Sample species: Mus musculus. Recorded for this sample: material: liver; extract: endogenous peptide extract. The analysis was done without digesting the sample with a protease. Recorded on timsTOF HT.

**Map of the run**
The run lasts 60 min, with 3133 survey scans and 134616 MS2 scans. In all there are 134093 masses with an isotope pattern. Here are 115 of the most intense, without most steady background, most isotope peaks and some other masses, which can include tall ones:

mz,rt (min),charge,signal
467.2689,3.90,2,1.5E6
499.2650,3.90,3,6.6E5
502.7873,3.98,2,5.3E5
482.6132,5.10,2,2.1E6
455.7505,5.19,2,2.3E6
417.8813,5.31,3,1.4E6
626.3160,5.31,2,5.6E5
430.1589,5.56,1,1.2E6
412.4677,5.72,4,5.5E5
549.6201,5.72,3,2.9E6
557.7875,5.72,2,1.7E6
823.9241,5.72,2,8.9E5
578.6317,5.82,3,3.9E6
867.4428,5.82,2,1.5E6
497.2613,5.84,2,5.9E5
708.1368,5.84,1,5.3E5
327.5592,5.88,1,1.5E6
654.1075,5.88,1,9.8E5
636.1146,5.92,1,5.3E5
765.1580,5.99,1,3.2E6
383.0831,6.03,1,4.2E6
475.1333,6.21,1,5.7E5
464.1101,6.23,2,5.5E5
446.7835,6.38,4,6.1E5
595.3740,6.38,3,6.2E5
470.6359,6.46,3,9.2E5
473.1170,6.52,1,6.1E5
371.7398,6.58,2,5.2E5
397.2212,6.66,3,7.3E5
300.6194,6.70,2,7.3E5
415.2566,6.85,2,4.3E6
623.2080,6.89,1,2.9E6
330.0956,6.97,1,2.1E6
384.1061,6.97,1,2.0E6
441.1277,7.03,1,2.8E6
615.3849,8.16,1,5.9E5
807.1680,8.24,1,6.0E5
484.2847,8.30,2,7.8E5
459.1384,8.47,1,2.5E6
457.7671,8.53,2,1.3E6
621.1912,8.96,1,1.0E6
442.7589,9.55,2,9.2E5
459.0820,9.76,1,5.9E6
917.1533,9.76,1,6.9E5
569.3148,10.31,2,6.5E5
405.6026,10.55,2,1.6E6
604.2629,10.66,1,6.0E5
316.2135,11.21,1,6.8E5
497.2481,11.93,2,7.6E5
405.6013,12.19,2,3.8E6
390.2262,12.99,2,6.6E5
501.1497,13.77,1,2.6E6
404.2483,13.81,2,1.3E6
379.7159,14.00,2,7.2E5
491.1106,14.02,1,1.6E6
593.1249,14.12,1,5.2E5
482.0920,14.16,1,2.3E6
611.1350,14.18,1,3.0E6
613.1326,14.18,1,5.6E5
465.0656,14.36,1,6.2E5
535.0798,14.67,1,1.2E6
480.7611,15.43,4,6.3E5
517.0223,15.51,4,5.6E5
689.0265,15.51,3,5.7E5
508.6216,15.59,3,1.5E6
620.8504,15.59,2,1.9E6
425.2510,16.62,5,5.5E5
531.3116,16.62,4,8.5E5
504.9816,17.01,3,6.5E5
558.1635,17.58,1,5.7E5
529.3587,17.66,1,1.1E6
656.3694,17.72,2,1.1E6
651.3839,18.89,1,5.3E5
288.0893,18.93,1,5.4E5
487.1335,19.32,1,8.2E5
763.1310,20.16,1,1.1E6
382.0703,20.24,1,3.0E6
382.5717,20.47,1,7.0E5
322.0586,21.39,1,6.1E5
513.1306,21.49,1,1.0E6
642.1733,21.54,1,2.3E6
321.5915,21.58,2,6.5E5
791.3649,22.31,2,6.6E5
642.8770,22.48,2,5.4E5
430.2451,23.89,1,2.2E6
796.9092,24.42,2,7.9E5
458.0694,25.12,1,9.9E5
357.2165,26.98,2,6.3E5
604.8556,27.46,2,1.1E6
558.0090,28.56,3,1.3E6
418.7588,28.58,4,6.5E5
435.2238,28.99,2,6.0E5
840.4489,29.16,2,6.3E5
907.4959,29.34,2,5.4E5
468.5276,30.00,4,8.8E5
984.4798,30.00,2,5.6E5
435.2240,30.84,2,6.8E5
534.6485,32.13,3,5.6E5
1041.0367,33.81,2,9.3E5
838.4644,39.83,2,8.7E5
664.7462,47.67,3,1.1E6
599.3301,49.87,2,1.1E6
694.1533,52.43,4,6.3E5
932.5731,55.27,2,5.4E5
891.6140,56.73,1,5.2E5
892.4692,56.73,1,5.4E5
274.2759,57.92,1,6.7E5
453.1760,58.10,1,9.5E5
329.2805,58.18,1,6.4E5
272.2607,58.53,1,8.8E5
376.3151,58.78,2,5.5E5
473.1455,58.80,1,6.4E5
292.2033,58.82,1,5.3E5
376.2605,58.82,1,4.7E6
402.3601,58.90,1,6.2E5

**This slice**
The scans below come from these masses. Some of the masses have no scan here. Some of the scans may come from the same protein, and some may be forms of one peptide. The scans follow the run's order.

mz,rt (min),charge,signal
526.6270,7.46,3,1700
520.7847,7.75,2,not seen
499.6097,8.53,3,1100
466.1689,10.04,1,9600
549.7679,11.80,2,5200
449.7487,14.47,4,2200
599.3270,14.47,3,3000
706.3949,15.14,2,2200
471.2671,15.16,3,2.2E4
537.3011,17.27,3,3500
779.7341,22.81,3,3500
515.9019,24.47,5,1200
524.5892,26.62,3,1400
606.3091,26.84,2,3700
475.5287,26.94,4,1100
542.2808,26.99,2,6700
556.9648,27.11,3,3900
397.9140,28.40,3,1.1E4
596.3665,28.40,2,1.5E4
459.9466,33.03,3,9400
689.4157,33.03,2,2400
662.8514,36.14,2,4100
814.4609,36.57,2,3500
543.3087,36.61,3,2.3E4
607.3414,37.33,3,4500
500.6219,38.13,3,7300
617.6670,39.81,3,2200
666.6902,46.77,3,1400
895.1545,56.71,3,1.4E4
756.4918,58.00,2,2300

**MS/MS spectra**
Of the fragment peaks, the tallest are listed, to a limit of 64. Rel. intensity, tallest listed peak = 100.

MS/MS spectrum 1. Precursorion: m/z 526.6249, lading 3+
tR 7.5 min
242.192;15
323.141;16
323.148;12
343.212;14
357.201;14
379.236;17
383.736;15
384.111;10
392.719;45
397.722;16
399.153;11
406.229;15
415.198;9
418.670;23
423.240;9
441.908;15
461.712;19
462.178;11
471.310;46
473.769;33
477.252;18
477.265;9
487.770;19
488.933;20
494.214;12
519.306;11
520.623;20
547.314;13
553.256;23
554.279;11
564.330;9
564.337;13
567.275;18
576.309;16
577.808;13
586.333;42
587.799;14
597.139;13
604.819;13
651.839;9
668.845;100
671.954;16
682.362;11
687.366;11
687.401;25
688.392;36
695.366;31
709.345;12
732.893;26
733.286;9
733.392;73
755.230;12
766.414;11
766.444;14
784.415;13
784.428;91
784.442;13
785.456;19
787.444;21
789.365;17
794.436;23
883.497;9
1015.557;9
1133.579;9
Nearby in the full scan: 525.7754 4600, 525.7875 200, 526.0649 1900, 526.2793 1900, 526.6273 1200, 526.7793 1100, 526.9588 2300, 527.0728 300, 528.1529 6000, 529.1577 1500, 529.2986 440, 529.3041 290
Explained peaks: {"343.21": "y(3)", "471.31": "y(4)", "586.33": "y(5)", "687.37": "y(6)", "784.43": "y(7)", "392.72": "y(7)²⁺", "883.50": "y(8)", "576.31": "y(10)²⁺", "604.82": "y(11)²⁺", "668.85": "y(13)²⁺", "732.89": "y(14)²⁺", "488.93": "y(14)³⁺", "564.33": "b(6)", "695.37": "b(7)", "794.44": "b(8)", "397.72": "b(8)²⁺", "554.28": "b(11)²⁺", "766.41": "y(7)-H2O", "1133.58": "y(10)-H2O", "487.77": "b(10)-H2O²⁺", "766.44": "a(8)", "520.62": "parent-H2O³⁺", "323.15": "int GAGH"}
Top hit: IKGAGHMVPTDKPRA
Confidence in the match: confident, 99%
Lower-ranked matches: none in contention
From: Lysosomal protective protein (Ctsa, P16675)

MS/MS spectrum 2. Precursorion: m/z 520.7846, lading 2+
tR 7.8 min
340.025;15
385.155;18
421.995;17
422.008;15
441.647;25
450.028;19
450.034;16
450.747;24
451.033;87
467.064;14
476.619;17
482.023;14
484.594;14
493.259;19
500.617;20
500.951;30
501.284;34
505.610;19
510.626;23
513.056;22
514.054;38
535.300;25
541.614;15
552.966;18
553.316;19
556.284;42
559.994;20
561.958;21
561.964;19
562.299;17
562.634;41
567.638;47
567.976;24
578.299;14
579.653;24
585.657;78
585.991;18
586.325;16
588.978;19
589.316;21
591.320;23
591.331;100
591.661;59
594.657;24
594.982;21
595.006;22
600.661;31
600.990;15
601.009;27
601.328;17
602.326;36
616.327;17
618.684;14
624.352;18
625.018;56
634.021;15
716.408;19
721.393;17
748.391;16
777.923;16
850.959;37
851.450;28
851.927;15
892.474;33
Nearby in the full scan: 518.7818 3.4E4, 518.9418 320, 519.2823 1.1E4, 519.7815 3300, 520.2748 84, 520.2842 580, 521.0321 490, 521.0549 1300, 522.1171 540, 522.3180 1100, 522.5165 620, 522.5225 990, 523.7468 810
Explained peaks: no assignments
Top hit: unknown

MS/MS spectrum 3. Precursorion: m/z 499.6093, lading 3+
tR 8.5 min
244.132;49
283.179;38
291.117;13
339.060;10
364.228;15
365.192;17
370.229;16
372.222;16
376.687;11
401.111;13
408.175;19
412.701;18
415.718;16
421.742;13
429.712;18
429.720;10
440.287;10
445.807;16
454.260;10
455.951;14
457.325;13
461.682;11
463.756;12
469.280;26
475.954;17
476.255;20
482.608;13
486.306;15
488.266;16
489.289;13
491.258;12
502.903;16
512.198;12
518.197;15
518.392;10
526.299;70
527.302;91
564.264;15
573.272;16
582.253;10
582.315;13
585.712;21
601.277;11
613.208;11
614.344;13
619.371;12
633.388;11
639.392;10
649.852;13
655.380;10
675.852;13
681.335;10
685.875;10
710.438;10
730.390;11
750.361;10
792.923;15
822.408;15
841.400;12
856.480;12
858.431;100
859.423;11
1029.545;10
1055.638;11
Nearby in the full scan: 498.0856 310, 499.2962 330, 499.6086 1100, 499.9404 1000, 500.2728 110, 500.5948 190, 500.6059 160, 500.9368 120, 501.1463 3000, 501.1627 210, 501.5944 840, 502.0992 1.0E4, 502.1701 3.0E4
Explained peaks: {"244.13": "y(2)", "372.22": "y(3)", "469.28": "y(4)", "526.30": "y(5)", "639.39": "y(6)", "614.34": "b(5)", "365.19": "b(6)²⁺", "858.43": "b(7)", "429.71": "b(7)²⁺", "675.85": "y(12)-H2O²⁺", "841.40": "b(7)-NH3", "283.18": "int GPK"}
Top hit: KKEVEDELGPKPQ
Confidence in the match: fairly confident, 90%
Lower-ranked matches: none in contention
From: Lon protease homolog, mitochondrial (Lonp1, Q8CGK3)

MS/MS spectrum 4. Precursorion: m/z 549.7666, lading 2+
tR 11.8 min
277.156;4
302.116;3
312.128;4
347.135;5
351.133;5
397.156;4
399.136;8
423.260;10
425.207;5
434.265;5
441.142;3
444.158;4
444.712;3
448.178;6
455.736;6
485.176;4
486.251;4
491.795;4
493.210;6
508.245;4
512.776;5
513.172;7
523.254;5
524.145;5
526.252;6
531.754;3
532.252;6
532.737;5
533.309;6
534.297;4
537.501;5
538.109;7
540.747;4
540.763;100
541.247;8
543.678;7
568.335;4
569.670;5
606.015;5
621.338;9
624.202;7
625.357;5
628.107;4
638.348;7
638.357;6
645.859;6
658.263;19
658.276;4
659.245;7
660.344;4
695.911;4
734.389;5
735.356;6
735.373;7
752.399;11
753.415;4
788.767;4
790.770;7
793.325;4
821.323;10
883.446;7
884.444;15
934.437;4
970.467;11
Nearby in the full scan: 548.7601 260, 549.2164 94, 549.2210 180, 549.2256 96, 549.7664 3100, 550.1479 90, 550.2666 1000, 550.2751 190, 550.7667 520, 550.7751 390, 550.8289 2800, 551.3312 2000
Explained peaks: {"423.26": "y(3)", "638.35": "y(5)", "752.40": "y(6)", "883.45": "y(7)", "970.47": "y(8)", "347.14": "b(3)", "533.31": "y(4)-H2O", "534.30": "y(4)-NH3", "734.39": "y(6)-H2O", "735.37": "y(6)-NH3", "444.16": "b(4)-NH3", "658.26": "b(6)-H2O", "659.25": "b(6)-NH3", "821.32": "b(7)-H2O", "540.76": "parent-H2O²⁺", "541.25": "parent-NH3²⁺", "277.16": "int YL"}
Top hit: QSMNSQYLK
Confidence in the match: confident, 99%
Lower-ranked matches: none in contention
From: Lysosomal protective protein (Ctsa, P16675)

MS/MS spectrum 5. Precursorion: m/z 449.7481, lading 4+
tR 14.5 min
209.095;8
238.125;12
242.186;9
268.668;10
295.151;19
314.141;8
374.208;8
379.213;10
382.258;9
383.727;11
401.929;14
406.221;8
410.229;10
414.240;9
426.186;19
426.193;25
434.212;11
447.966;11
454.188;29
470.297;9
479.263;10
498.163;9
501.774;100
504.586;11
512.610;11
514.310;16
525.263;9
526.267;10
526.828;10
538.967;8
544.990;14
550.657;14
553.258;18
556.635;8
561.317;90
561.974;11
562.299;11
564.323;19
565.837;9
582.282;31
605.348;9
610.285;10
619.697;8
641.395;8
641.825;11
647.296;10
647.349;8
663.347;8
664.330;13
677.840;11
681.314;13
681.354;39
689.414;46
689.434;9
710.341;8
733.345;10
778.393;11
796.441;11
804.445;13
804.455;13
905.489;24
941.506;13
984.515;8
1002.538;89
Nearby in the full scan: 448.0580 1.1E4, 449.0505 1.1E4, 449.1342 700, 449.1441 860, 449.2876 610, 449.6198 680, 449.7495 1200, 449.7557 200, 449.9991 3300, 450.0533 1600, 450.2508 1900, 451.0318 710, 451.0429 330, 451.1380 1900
Relative to scan 1, the neutral mass is about 218.11 Da heavier. Shared peaks include that scan's b(6). Shifted by that mass: that scan's y(3) to 561.32 (y(5) here), y(4) to 689.41 (y(6) here), y(5) to 804.45 (y(7) here), y(6) to 905.49 (y(8) here), y(7) to 1002.54 (y(9) here).
Explained peaks: {"561.32": "y(5)", "689.41": "y(6)", "804.45": "y(7)", "905.49": "y(8)", "1002.54": "y(9)", "501.77": "y(9)²⁺", "242.19": "b(2)", "564.32": "b(6)", "984.52": "y(9)-H2O", "382.26": "int KPR"}
Top hit: IKGAGHMVPTDKPRAAF
Confidence in the match: fairly confident, 90%
Lower-ranked matches: none in contention
From: Lysosomal protective protein (Ctsa, P16675)

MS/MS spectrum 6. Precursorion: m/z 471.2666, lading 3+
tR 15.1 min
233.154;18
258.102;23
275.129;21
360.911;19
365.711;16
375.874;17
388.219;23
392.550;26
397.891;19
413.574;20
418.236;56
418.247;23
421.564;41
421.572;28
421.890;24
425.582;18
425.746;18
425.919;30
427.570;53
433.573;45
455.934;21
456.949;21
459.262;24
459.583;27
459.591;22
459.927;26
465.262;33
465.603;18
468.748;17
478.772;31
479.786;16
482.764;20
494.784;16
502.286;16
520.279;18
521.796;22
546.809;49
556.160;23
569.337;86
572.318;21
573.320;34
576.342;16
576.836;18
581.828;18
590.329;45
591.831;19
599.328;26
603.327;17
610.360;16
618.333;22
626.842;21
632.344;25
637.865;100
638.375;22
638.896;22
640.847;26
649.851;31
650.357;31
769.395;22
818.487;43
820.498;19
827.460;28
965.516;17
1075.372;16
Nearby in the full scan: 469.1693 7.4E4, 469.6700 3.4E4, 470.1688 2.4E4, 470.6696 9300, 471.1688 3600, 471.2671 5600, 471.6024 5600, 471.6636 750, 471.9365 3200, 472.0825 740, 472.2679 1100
Explained peaks: {"233.15": "y(2)", "769.40": "y(7)", "569.34": "y(10)²⁺", "637.87": "y(11)²⁺", "425.58": "y(11)³⁺", "275.13": "b(2)", "365.71": "b(6)²⁺", "482.76": "b(8)²⁺", "546.81": "b(9)²⁺", "590.33": "b(10)²⁺", "640.85": "b(11)²⁺", "632.34": "b(11)-NH3²⁺", "465.26": "parent-H2O³⁺"}
Top hit: HHLRVSFSKSTI
Confidence in the match: confident, 99%
Lower-ranked matches: none in contention
From: Polypyrimidine tract-binding protein 2 (Ptbp2, Q91Z31) (or a close relative)

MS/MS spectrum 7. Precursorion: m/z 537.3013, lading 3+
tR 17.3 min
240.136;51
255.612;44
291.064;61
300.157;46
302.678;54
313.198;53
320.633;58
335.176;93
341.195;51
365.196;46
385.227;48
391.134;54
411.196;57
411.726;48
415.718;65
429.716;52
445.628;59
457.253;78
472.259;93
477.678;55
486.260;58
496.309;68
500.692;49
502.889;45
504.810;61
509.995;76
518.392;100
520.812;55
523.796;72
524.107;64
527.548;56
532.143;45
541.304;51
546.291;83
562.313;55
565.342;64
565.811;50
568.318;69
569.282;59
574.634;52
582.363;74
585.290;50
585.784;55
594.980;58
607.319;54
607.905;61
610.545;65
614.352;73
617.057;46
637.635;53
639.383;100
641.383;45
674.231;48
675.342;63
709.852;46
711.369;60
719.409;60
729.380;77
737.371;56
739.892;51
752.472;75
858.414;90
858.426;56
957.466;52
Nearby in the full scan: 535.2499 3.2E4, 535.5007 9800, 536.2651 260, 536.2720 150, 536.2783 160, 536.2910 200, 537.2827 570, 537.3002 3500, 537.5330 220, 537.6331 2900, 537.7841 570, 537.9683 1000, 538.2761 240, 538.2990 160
Relative to scan 3, this peptide measures about 113.08 Da heavier. Shared peaks include scan 3's b(5), b(6)²⁺, b(7) and b(7)²⁺. Shifted by that mass: that scan's y(4) to 582.36 (y(5) here), y(5) to 639.38 (y(6) here), y(6) to 752.47 (y(7) here).
Explained peaks: {"582.36": "y(5)", "639.38": "y(6)", "752.47": "y(7)", "614.35": "b(5)", "729.38": "b(6)", "365.20": "b(6)²⁺", "858.43": "b(7)", "429.72": "b(7)²⁺", "486.26": "b(8)²⁺", "739.89": "b(13)²⁺", "565.34": "y(5)-NH3", "711.37": "b(6)-H2O", "300.16": "int ELG"}
Top hit: KKEVEDELGPKPQL
Confidence in the match: fairly confident, 90%
Lower-ranked matches: none in contention
From: Lon protease homolog, mitochondrial (Lonp1, Q8CGK3)

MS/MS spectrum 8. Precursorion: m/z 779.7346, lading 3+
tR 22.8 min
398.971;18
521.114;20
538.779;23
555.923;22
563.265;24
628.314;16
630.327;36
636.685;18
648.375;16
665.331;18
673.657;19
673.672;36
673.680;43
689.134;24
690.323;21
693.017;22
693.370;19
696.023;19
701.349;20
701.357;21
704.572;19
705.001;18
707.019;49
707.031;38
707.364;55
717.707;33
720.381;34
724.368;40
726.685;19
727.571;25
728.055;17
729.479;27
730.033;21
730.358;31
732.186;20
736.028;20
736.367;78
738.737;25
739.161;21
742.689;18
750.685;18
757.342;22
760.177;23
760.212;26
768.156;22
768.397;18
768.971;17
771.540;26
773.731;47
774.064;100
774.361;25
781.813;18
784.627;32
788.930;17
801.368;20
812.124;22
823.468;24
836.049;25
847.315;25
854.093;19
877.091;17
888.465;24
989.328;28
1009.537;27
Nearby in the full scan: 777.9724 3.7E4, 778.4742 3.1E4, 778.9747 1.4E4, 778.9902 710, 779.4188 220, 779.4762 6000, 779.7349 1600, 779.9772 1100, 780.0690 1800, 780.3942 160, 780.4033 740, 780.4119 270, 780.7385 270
Explained peaks: {"563.27": "y(5)", "801.37": "y(7)", "628.31": "y(11)²⁺", "757.34": "y(13)²⁺", "720.38": "b(12)²⁺", "773.73": "parent-H2O³⁺", "774.06": "parent-NH3³⁺"}
Top hit: QRIALLEEENSRPHTNETSL
Confidence in the match: fairly confident, 90%
Lower-ranked matches: none in contention
From: Mutated in colorectal cancers (Mcc, E9PWI3)

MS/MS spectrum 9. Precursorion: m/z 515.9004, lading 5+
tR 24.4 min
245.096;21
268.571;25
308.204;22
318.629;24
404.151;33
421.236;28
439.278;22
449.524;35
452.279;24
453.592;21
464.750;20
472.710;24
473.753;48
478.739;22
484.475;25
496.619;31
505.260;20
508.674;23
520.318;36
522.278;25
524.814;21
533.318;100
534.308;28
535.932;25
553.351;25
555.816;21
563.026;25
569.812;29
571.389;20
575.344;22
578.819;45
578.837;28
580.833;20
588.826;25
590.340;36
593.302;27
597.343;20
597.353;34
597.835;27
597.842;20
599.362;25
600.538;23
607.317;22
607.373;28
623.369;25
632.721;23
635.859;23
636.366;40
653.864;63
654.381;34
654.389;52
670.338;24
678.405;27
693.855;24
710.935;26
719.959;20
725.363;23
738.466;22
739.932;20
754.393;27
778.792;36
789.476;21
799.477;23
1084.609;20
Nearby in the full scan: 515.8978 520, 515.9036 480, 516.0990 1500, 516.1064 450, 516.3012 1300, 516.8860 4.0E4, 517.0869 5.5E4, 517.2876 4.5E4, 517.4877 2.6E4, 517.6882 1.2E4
Explained peaks: {"533.32": "y(8)²⁺", "597.34": "y(9)²⁺", "473.75": "b(8)²⁺", "522.28": "b(9)²⁺", "578.82": "b(10)²⁺", "588.83": "y(9)-NH3²⁺", "421.24": "b(7)-H2O²⁺", "464.75": "b(8)-H2O²⁺", "569.81": "b(10)-H2O²⁺", "597.84": "y(9)²⁺ M+1"}
Top hit: SRWFGKPSPLLLQYSVKEKRR
Confidence in the match: fairly confident, 90%
Lower-ranked matches: none in contention
From: Polycomb group RING finger protein 1 (Pcgf1, Q8R023)

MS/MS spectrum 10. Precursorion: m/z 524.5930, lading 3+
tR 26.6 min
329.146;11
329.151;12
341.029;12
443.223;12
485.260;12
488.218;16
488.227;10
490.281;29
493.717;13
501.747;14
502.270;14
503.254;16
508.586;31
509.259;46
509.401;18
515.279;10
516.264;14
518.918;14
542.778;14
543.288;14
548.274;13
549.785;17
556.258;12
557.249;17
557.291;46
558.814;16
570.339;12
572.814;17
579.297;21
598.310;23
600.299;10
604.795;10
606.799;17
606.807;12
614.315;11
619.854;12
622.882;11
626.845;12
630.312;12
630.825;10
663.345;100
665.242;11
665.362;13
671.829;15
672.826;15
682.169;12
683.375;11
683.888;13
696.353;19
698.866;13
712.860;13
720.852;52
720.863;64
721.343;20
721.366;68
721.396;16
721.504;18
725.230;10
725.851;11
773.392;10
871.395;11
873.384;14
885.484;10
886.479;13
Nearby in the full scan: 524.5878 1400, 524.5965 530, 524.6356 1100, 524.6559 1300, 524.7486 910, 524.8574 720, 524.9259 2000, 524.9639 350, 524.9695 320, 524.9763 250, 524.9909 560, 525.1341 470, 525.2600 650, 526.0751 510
Explained peaks: {"329.15": "y(2)", "570.34": "y(4)", "485.26": "y(7)²⁺", "542.78": "y(8)²⁺", "606.81": "y(9)²⁺", "663.35": "y(10)²⁺", "720.86": "y(11)²⁺", "488.22": "b(4)", "873.38": "b(7)", "557.25": "b(9)-NH3²⁺", "518.92": "parent-NH3³⁺", "721.37": "y(11)²⁺ M+1"}
Top hit: MDLQDRNEKLFY
Confidence in the match: confident, 99%
Lower-ranked matches: none in contention
From: NADP-dependent malic enzyme (Me1, P06801)

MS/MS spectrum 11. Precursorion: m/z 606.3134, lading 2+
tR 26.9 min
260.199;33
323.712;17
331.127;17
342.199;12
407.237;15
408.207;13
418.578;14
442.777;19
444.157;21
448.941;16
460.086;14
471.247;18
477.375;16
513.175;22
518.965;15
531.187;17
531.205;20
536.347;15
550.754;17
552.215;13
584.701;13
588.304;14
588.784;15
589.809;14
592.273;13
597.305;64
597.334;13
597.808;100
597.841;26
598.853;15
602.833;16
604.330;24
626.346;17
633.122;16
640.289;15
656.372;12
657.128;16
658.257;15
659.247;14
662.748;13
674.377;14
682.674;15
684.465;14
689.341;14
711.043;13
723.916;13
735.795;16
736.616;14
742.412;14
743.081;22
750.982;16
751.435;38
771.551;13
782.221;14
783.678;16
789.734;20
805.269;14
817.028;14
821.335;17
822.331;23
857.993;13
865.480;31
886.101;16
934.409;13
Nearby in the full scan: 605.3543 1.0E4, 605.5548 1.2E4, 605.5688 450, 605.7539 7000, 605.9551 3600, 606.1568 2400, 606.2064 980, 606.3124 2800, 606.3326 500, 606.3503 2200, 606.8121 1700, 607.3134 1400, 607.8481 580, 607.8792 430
Relative to scan 4, the neutral mass is about 113.09 Da heavier. Shifted by that mass: scan 4's y(3) to 536.35 (y(4) here), y(5) to 751.44 (y(6) here), y(6) to 865.48 (y(7) here).
Explained peaks: {"260.20": "y(2)", "536.35": "y(4)", "751.44": "y(6)", "865.48": "y(7)", "444.16": "b(4)-NH3", "531.19": "b(5)-NH3", "658.26": "b(6)-H2O", "659.25": "b(6)-NH3", "821.34": "b(7)-H2O", "934.41": "b(8)-H2O", "597.31": "parent-H2O²⁺"}
Top hit: QSMNSQYLKL
Confidence in the match: fairly confident, 90%
Lower-ranked matches: none in contention
From: Lysosomal protective protein (Ctsa, P16675)

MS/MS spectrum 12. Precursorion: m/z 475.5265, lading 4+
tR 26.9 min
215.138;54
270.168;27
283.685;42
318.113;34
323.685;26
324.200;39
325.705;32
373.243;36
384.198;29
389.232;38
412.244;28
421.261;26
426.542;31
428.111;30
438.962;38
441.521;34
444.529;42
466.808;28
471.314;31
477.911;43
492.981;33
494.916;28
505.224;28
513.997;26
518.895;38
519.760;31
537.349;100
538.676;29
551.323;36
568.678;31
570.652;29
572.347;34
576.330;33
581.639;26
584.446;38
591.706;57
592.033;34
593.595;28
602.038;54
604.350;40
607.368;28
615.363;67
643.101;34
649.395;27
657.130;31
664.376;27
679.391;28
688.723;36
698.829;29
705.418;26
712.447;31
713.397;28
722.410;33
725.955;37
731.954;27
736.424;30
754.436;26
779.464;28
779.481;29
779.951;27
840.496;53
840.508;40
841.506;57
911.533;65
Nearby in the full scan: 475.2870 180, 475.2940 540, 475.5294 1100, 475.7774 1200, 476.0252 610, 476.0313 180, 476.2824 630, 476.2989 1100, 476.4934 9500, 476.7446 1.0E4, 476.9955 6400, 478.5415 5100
Explained peaks: {"615.36": "y(5)", "840.51": "y(7)", "911.53": "y(8)", "215.14": "b(2)", "604.35": "b(5)", "412.24": "y(7)-NH3²⁺", "713.40": "y(13)-NH3²⁺"}
Top hit: LTKNFAAELAPKNIRVN
Confidence in the match: fairly confident, 90%
Lower-ranked matches: none in contention
From: Dehydrogenase/reductase SDR family member 4 (Dhrs4, Q99LB2)

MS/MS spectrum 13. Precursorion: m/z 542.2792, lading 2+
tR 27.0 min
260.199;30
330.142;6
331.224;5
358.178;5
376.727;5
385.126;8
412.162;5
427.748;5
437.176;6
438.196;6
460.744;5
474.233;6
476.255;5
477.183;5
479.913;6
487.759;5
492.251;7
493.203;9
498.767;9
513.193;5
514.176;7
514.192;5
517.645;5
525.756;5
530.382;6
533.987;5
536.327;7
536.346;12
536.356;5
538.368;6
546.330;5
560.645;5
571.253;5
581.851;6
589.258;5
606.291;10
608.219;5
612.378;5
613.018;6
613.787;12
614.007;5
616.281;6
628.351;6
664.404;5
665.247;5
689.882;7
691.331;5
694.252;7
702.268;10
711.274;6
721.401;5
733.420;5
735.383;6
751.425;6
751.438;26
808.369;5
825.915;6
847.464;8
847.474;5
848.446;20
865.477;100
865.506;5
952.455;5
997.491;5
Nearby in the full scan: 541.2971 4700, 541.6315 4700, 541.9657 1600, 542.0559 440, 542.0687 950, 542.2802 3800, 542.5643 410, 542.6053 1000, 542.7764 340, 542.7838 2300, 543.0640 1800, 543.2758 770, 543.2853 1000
Compared with scan 11, the neutral mass is about 128.07 Da lighter. The peaks in common include scan 11's y(2), y(4), y(6) and y(7).
Explained peaks: {"260.20": "y(2)", "536.35": "y(4)", "664.40": "y(5)", "751.44": "y(6)", "865.48": "y(7)", "498.77": "y(8)²⁺", "711.27": "b(6)", "952.46": "b(8)", "733.42": "y(6)-H2O", "847.46": "y(7)-H2O", "848.45": "y(7)-NH3", "694.25": "b(6)-NH3", "330.14": "int NSQ", "493.20": "int NSQY"}
Top hit: SMNSQYLKL
Confidence in the match: confident, 99%
Lower-ranked matches: none in contention
From: Lysosomal protective protein (Ctsa, P16675)

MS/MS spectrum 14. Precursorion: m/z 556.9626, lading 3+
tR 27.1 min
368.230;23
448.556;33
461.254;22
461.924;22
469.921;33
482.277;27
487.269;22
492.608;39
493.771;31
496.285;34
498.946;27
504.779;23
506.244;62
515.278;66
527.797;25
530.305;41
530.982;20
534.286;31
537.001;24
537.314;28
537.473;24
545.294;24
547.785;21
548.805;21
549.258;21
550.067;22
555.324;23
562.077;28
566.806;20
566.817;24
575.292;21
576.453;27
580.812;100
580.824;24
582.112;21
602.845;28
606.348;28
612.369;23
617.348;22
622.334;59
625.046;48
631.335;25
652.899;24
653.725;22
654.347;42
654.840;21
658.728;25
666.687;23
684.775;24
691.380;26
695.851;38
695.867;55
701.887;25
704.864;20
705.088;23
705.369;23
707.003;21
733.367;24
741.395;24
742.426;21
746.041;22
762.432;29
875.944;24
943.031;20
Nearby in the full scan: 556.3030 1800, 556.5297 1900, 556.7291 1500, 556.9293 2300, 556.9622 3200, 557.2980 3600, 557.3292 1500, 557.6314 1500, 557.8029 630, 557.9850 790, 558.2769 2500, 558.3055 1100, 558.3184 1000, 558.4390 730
Explained peaks: {"506.24": "b(4)", "733.37": "b(6)", "545.29": "b(9)²⁺", "580.81": "b(10)²⁺", "654.35": "b(11)²⁺", "704.86": "b(12)²⁺", "695.87": "b(12)-H2O²⁺", "705.37": "b(12)²⁺ M+1"}
Top hit: RDPHLNKDLAFTLE
Confidence in the match: fairly confident, 90%
Lower-ranked matches: none in contention
From: NADP-dependent malic enzyme (Me1, P06801)

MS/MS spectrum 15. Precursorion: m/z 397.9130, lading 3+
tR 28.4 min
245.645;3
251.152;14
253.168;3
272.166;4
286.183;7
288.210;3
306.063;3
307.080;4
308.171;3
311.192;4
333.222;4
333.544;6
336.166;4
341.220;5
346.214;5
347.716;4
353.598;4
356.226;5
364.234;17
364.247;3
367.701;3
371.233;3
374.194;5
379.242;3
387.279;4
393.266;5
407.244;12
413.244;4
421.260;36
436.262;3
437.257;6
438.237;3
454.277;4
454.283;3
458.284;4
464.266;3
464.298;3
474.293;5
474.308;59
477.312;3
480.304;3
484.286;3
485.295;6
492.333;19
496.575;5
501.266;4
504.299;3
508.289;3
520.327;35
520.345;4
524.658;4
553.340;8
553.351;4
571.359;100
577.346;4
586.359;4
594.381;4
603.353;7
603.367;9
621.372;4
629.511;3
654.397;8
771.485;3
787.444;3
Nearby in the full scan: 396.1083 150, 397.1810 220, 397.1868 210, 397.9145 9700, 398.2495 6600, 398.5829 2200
Explained peaks: {"288.21": "y(2)", "387.28": "y(3)", "474.31": "y(4)", "571.36": "y(5)", "286.18": "y(5)²⁺", "771.49": "y(7)", "251.15": "b(2)", "364.23": "b(3)", "421.26": "b(4)", "520.33": "b(5)", "621.37": "b(6)", "311.19": "b(6)²⁺", "553.35": "y(5)-H2O", "654.40": "y(6)-H2O", "603.37": "b(6)-H2O", "787.44": "b(8)-H2O", "393.27": "a(4)", "492.33": "a(5)", "308.17": "int HLG", "371.23": "int LGVT", "407.24": "int HLGV"}
Top hit: LHLGVTPSVLR
Confidence in the match: confident, 99%
Lower-ranked matches: none in contention
From: Tripeptidyl-peptidase 1 (Tpp1, O89023)

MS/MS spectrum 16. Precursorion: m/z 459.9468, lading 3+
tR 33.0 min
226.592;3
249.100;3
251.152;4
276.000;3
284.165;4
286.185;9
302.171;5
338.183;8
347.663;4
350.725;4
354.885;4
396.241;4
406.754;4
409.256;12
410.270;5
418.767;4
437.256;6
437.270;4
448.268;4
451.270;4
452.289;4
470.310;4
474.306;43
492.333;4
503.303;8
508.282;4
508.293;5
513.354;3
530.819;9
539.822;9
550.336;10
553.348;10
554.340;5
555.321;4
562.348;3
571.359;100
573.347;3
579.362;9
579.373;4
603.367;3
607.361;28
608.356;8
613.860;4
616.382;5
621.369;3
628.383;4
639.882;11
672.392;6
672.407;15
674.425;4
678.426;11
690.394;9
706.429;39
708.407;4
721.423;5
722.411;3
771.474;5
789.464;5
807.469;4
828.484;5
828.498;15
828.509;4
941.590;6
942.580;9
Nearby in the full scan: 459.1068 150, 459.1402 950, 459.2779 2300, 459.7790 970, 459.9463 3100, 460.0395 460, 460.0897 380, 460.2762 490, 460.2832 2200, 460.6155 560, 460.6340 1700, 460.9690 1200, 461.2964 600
Compared with scan 15, the neutral mass is about 186.10 Da heavier. The peaks in common include that scan's y(4), y(5), y(5)²⁺ and y(7). Shifted by that mass: scan 15's b(2) to 437.26 (b(4) here), b(3) to 550.34 (b(5) here), b(4) to 607.36 (b(6) here), b(5) to 706.43 (b(7) here), b(6) to 807.47 (b(8) here).
Explained peaks: {"474.31": "y(4)", "571.36": "y(5)", "286.19": "y(5)²⁺", "672.41": "y(6)", "771.47": "y(7)", "828.50": "y(8)", "941.59": "y(9)", "539.82": "y(10)²⁺", "639.88": "y(12)²⁺", "437.26": "b(4)", "550.34": "b(5)", "607.36": "b(6)", "706.43": "b(7)", "807.47": "b(8)", "553.35": "y(5)-H2O", "554.34": "y(5)-NH3", "530.82": "y(10)-H2O²⁺", "789.46": "b(8)-H2O", "409.26": "a(4)", "579.36": "a(6)", "251.15": "int LH", "338.18": "int SLH", "451.27": "int SLHL"}
Top hit: VSLHLGVTPSVLR
Confidence in the match: confident, 99%
Lower-ranked matches: none in contention
From: Tripeptidyl-peptidase 1 (Tpp1, O89023)

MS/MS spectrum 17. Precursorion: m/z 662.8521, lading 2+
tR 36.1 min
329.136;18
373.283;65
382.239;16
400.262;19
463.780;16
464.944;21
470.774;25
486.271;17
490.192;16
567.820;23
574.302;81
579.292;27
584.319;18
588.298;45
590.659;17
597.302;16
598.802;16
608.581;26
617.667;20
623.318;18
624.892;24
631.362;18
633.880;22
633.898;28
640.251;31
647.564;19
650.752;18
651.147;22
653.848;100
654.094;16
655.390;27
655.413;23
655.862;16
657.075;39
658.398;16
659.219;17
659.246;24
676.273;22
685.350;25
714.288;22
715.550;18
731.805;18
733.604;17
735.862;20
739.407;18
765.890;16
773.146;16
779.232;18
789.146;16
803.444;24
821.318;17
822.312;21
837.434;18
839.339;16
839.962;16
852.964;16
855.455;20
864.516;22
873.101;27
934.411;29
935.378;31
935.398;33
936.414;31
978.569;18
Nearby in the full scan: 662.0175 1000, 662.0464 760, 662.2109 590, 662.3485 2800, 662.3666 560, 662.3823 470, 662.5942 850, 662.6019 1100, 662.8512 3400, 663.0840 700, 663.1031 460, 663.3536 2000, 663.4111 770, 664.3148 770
Relative to scan 11, the neutral mass is about 113.08 Da heavier. Moved by the same mass: scan 11's y(2) to 373.28 (y(3) here), y(6) to 864.52 (y(7) here), y(7) to 978.57 (y(8) here).
Explained peaks: {"373.28": "y(3)", "864.52": "y(7)", "978.57": "y(8)", "676.27": "b(6)", "839.34": "b(7)", "597.30": "b(10)²⁺", "659.25": "b(6)-NH3", "821.32": "b(7)-H2O", "822.31": "b(7)-NH3", "934.41": "b(8)-H2O", "935.40": "b(8)-NH3", "588.30": "b(10)-H2O²⁺", "653.85": "parent-H2O²⁺"}
Top hit: QSMNSQYLKLL
Confidence in the match: confident, 99%
Lower-ranked matches: none in contention
From: Lysosomal protective protein (Ctsa, P16675)

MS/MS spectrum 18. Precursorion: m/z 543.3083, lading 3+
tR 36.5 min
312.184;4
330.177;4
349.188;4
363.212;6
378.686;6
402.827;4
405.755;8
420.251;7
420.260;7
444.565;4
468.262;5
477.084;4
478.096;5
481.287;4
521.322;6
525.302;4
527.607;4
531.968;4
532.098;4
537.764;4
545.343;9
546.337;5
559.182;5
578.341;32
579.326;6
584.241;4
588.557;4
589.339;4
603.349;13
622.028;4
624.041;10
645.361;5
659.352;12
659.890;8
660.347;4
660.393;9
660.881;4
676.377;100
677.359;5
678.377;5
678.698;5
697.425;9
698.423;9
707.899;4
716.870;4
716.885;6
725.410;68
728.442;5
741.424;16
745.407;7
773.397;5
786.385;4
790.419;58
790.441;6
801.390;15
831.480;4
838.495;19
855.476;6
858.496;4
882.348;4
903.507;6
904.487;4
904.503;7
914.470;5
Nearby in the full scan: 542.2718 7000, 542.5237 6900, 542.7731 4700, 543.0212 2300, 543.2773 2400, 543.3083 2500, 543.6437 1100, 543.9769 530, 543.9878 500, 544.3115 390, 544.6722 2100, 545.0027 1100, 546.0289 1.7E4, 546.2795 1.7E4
Explained peaks: {"579.33": "y(4)", "676.38": "y(5)", "790.42": "y(6)", "903.51": "y(7)", "707.90": "y(12)²⁺", "521.32": "b(5)", "578.34": "b(6)", "725.41": "b(7)", "363.21": "b(7)²⁺", "838.50": "b(8)", "525.30": "b(10)²⁺", "603.35": "b(11)²⁺", "659.89": "b(12)²⁺", "741.42": "b(13)²⁺", "659.35": "y(5)-NH3", "330.18": "y(5)-NH3²⁺", "773.40": "y(6)-NH3", "468.26": "b(9)-NH3²⁺", "481.29": "int LNPR", "660.39": "b(12)²⁺ M+1"}
Top hit: GRPPLGFLNPRLYQ
Confidence in the match: confident, 99%
Lower-ranked matches: none in contention
From: Tripeptidyl-peptidase 1 (Tpp1, O89023)

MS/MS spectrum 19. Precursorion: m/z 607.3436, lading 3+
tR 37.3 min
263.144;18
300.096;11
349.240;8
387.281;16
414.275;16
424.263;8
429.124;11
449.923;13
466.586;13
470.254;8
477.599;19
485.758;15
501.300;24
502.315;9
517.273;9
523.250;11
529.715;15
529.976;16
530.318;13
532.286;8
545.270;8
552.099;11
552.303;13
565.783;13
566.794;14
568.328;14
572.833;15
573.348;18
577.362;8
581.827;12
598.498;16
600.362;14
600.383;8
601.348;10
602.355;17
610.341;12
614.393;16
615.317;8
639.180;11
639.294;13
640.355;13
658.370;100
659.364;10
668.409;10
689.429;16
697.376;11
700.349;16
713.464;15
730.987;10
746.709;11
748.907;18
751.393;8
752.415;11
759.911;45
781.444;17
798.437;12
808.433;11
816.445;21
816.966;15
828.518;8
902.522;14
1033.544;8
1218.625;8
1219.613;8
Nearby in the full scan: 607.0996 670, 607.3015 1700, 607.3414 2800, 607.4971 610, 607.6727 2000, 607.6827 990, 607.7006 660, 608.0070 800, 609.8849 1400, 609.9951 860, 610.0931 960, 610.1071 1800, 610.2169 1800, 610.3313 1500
Explained peaks: {"689.43": "y(7)", "902.52": "y(9)", "581.83": "y(11)²⁺", "610.34": "y(12)²⁺", "601.35": "b(5)", "658.37": "b(6)", "1218.63": "b(11)", "759.91": "b(14)²⁺", "816.45": "b(15)²⁺", "572.83": "y(11)-H2O²⁺", "470.25": "b(4)-H2O", "640.36": "b(6)-H2O", "751.39": "b(14)-NH3²⁺", "414.28": "int KTAL", "615.32": "int PSLGPY"}
Top hit: RFPSLGPYNVSKTALLG
Confidence in the match: fairly confident, 90%
Lower-ranked matches: none in contention
From: Dehydrogenase/reductase SDR family member 4 (Dhrs4, Q99LB2)

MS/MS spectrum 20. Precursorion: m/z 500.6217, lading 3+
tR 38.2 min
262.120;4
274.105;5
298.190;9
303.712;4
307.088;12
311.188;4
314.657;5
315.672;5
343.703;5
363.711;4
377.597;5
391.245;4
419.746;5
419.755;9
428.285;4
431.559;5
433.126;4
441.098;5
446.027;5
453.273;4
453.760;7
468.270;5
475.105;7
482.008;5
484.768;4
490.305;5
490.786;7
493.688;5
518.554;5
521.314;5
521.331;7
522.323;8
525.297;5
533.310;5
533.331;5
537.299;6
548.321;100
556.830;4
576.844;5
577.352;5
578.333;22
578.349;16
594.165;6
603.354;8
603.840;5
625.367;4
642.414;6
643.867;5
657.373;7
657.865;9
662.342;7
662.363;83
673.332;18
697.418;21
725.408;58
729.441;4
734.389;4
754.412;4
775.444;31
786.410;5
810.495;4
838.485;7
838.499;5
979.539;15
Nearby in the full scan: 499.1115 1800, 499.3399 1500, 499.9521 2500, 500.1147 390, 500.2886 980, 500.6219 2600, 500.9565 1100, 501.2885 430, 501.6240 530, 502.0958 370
Compared with scan 18, this peptide measures about 128.06 Da lighter. The peaks in common include scan 18's b(5), b(6), b(7), b(8), b(10)²⁺ and b(11)²⁺. Shifted by that mass, divided by the ion's charge: that scan's y(5) to 548.32 (y(4) here), y(6) to 662.36 (y(5) here), y(7) to 775.44 (y(6) here), y(12)²⁺ to 643.87 (y(11)²⁺ here).
Explained peaks: {"548.32": "y(4)", "662.36": "y(5)", "775.44": "y(6)", "979.54": "y(8)", "643.87": "y(11)²⁺", "311.19": "b(3)", "521.31": "b(5)", "578.33": "b(6)", "725.41": "b(7)", "838.50": "b(8)", "419.75": "b(8)²⁺", "525.30": "b(10)²⁺", "603.35": "b(11)²⁺", "697.42": "a(7)", "810.50": "a(8)", "625.37": "int PPLGFL"}
Top hit: GRPPLGFLNPRLY
Confidence in the match: confident, 99%
Lower-ranked matches: none in contention
From: Tripeptidyl-peptidase 1 (Tpp1, O89023)

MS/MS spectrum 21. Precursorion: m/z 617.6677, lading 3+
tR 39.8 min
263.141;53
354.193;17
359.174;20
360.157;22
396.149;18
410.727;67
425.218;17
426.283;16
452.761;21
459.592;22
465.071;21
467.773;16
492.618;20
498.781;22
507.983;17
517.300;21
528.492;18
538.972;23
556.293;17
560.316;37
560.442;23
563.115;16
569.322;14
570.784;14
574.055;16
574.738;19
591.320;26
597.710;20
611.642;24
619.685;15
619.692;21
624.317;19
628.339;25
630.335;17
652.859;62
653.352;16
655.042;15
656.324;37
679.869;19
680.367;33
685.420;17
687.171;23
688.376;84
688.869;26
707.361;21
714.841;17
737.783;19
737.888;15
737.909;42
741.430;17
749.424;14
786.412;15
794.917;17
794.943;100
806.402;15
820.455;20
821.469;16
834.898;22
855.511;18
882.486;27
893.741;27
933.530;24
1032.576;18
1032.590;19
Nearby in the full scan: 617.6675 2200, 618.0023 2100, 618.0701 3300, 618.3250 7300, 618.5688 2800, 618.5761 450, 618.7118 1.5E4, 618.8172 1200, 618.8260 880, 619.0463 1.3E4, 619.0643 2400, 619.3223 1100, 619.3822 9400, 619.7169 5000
Explained peaks: {"263.14": "y(2)", "707.36": "b(6)", "820.46": "b(7)", "410.73": "b(7)²⁺", "933.53": "b(8)", "1032.59": "b(9)", "560.32": "b(10)²⁺", "652.86": "b(12)²⁺", "688.38": "b(13)²⁺", "737.91": "b(14)²⁺", "794.94": "b(15)²⁺", "359.17": "y(3)-H2O", "360.16": "y(3)-NH3", "679.87": "b(13)-NH3²⁺", "786.41": "b(15)-NH3²⁺"}
Top hit: RHQGIDILVSNAAVNPF
Confidence in the match: confident, 99%
Lower-ranked matches: none in contention
From: Dehydrogenase/reductase SDR family member 4 (Dhrs4, Q99LB2)

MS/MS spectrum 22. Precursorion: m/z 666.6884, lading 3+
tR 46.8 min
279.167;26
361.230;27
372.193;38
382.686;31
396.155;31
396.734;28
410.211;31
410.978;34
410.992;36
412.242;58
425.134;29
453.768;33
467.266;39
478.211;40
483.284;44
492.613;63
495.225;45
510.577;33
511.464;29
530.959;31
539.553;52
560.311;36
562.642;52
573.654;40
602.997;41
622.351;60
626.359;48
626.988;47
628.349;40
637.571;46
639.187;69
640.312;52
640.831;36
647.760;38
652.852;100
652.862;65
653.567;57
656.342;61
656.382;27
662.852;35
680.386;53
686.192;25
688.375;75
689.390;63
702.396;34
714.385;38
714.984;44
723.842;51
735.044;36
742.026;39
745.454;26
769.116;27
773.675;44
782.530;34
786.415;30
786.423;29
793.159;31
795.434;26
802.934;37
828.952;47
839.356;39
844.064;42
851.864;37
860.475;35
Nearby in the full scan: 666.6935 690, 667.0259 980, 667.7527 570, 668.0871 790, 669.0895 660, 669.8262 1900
Against scan 21, the neutral mass is about 147.06 Da heavier. Recurring here: that scan's b(10)²⁺, b(12)²⁺ and b(13)²⁺. Shifted by that mass: that scan's y(2) to 410.21 (y(3) here).
Explained peaks: {"410.21": "y(3)", "467.27": "b(8)²⁺", "560.31": "b(10)²⁺", "652.86": "b(12)²⁺", "688.38": "b(13)²⁺", "786.42": "b(15)-NH3²⁺"}
Top hit: RHQGIDILVSNAAVNPFF
Confidence in the match: fairly confident, 90%
Lower-ranked matches: none in contention
From: Dehydrogenase/reductase SDR family member 4 (Dhrs4, Q99LB2)

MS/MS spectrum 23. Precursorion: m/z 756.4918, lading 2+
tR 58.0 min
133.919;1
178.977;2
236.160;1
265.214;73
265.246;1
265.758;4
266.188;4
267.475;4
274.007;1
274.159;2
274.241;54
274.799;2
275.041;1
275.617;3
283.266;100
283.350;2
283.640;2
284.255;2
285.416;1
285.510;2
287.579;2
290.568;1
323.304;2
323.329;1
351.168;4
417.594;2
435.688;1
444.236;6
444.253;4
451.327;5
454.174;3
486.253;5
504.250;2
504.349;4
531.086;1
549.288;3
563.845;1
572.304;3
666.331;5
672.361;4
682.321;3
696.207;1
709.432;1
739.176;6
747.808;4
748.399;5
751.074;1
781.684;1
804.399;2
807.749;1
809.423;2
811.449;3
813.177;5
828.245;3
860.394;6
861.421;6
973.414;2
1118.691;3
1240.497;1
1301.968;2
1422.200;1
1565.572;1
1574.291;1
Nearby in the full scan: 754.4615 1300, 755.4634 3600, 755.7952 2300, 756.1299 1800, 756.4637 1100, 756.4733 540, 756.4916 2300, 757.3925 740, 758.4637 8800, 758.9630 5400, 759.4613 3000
Explained peaks: no assignments
Top hit: none found

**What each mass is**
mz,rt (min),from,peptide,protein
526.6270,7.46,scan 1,IKGAGHMVPTDKPRA,Ctsa
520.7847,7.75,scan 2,no label,-
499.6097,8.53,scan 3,KKEVEDELGPKPQ,Lonp1
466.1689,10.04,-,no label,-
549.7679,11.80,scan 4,QSMNSQYLK,Ctsa
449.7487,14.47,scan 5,IKGAGHMVPTDKPRAAF,Ctsa
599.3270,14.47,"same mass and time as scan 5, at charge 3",IKGAGHMVPTDKPRAAF,Ctsa
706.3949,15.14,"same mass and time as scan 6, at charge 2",HHLRVSFSKSTI,Ptbp2 (or a close relative)
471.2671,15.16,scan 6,HHLRVSFSKSTI,Ptbp2 (or a close relative)
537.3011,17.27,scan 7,KKEVEDELGPKPQL,Lonp1
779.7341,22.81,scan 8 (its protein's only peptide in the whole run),QRIALLEEENSRPHTNETSL,Mcc (rests on one peptide)
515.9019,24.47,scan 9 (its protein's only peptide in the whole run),SRWFGKPSPLLLQYSVKEKRR,Pcgf1 (rests on one peptide)
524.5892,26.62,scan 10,MDLQDRNEKLFY,Me1
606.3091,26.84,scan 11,QSMNSQYLKL,Ctsa
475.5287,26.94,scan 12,LTKNFAAELAPKNIRVN,Dhrs4
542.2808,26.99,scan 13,SMNSQYLKL,Ctsa
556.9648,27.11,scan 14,RDPHLNKDLAFTLE,Me1
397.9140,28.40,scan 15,LHLGVTPSVLR,Tpp1
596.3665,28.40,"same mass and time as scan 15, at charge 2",LHLGVTPSVLR,Tpp1
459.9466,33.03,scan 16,VSLHLGVTPSVLR,Tpp1
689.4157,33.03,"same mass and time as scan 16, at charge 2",VSLHLGVTPSVLR,Tpp1
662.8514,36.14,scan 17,QSMNSQYLKLL,Ctsa
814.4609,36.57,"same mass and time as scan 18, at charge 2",GRPPLGFLNPRLYQ,Tpp1
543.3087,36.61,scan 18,GRPPLGFLNPRLYQ,Tpp1
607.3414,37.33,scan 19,RFPSLGPYNVSKTALLG,Dhrs4
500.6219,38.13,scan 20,GRPPLGFLNPRLY,Tpp1
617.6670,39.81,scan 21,RHQGIDILVSNAAVNPF,Dhrs4
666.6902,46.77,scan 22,RHQGIDILVSNAAVNPFF,Dhrs4
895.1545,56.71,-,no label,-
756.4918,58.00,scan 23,no label,-

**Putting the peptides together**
- Scans 1, 4, 5, 11, 13 and 17: 6 peptides of Lysosomal protective protein (Ctsa, P16675). These scans cover residues 369-379 and 446-462 of its 474 residues.
- Scans 3 and 7: 2 peptides of Lon protease homolog, mitochondrial (Lonp1, Q8CGK3). These scans cover residues 232-245 of its 949 residues.
- Scans 10 and 14: 2 peptides of NADP-dependent malic enzyme (Me1, P06801). These scans cover residues 20-33 and 76-87 of its 572 residues.
- Scans 12, 19, 21 and 22: 4 peptides of Dehydrogenase/reductase SDR family member 4 (Dhrs4, Q99LB2). These scans cover residues 107-124 and 176-209 of its 279 residues.
- Scans 15, 16, 18 and 20: 4 peptides of Tripeptidyl-peptidase 1 (Tpp1, O89023). These scans cover residues 193-205 and 495-508 of its 562 residues.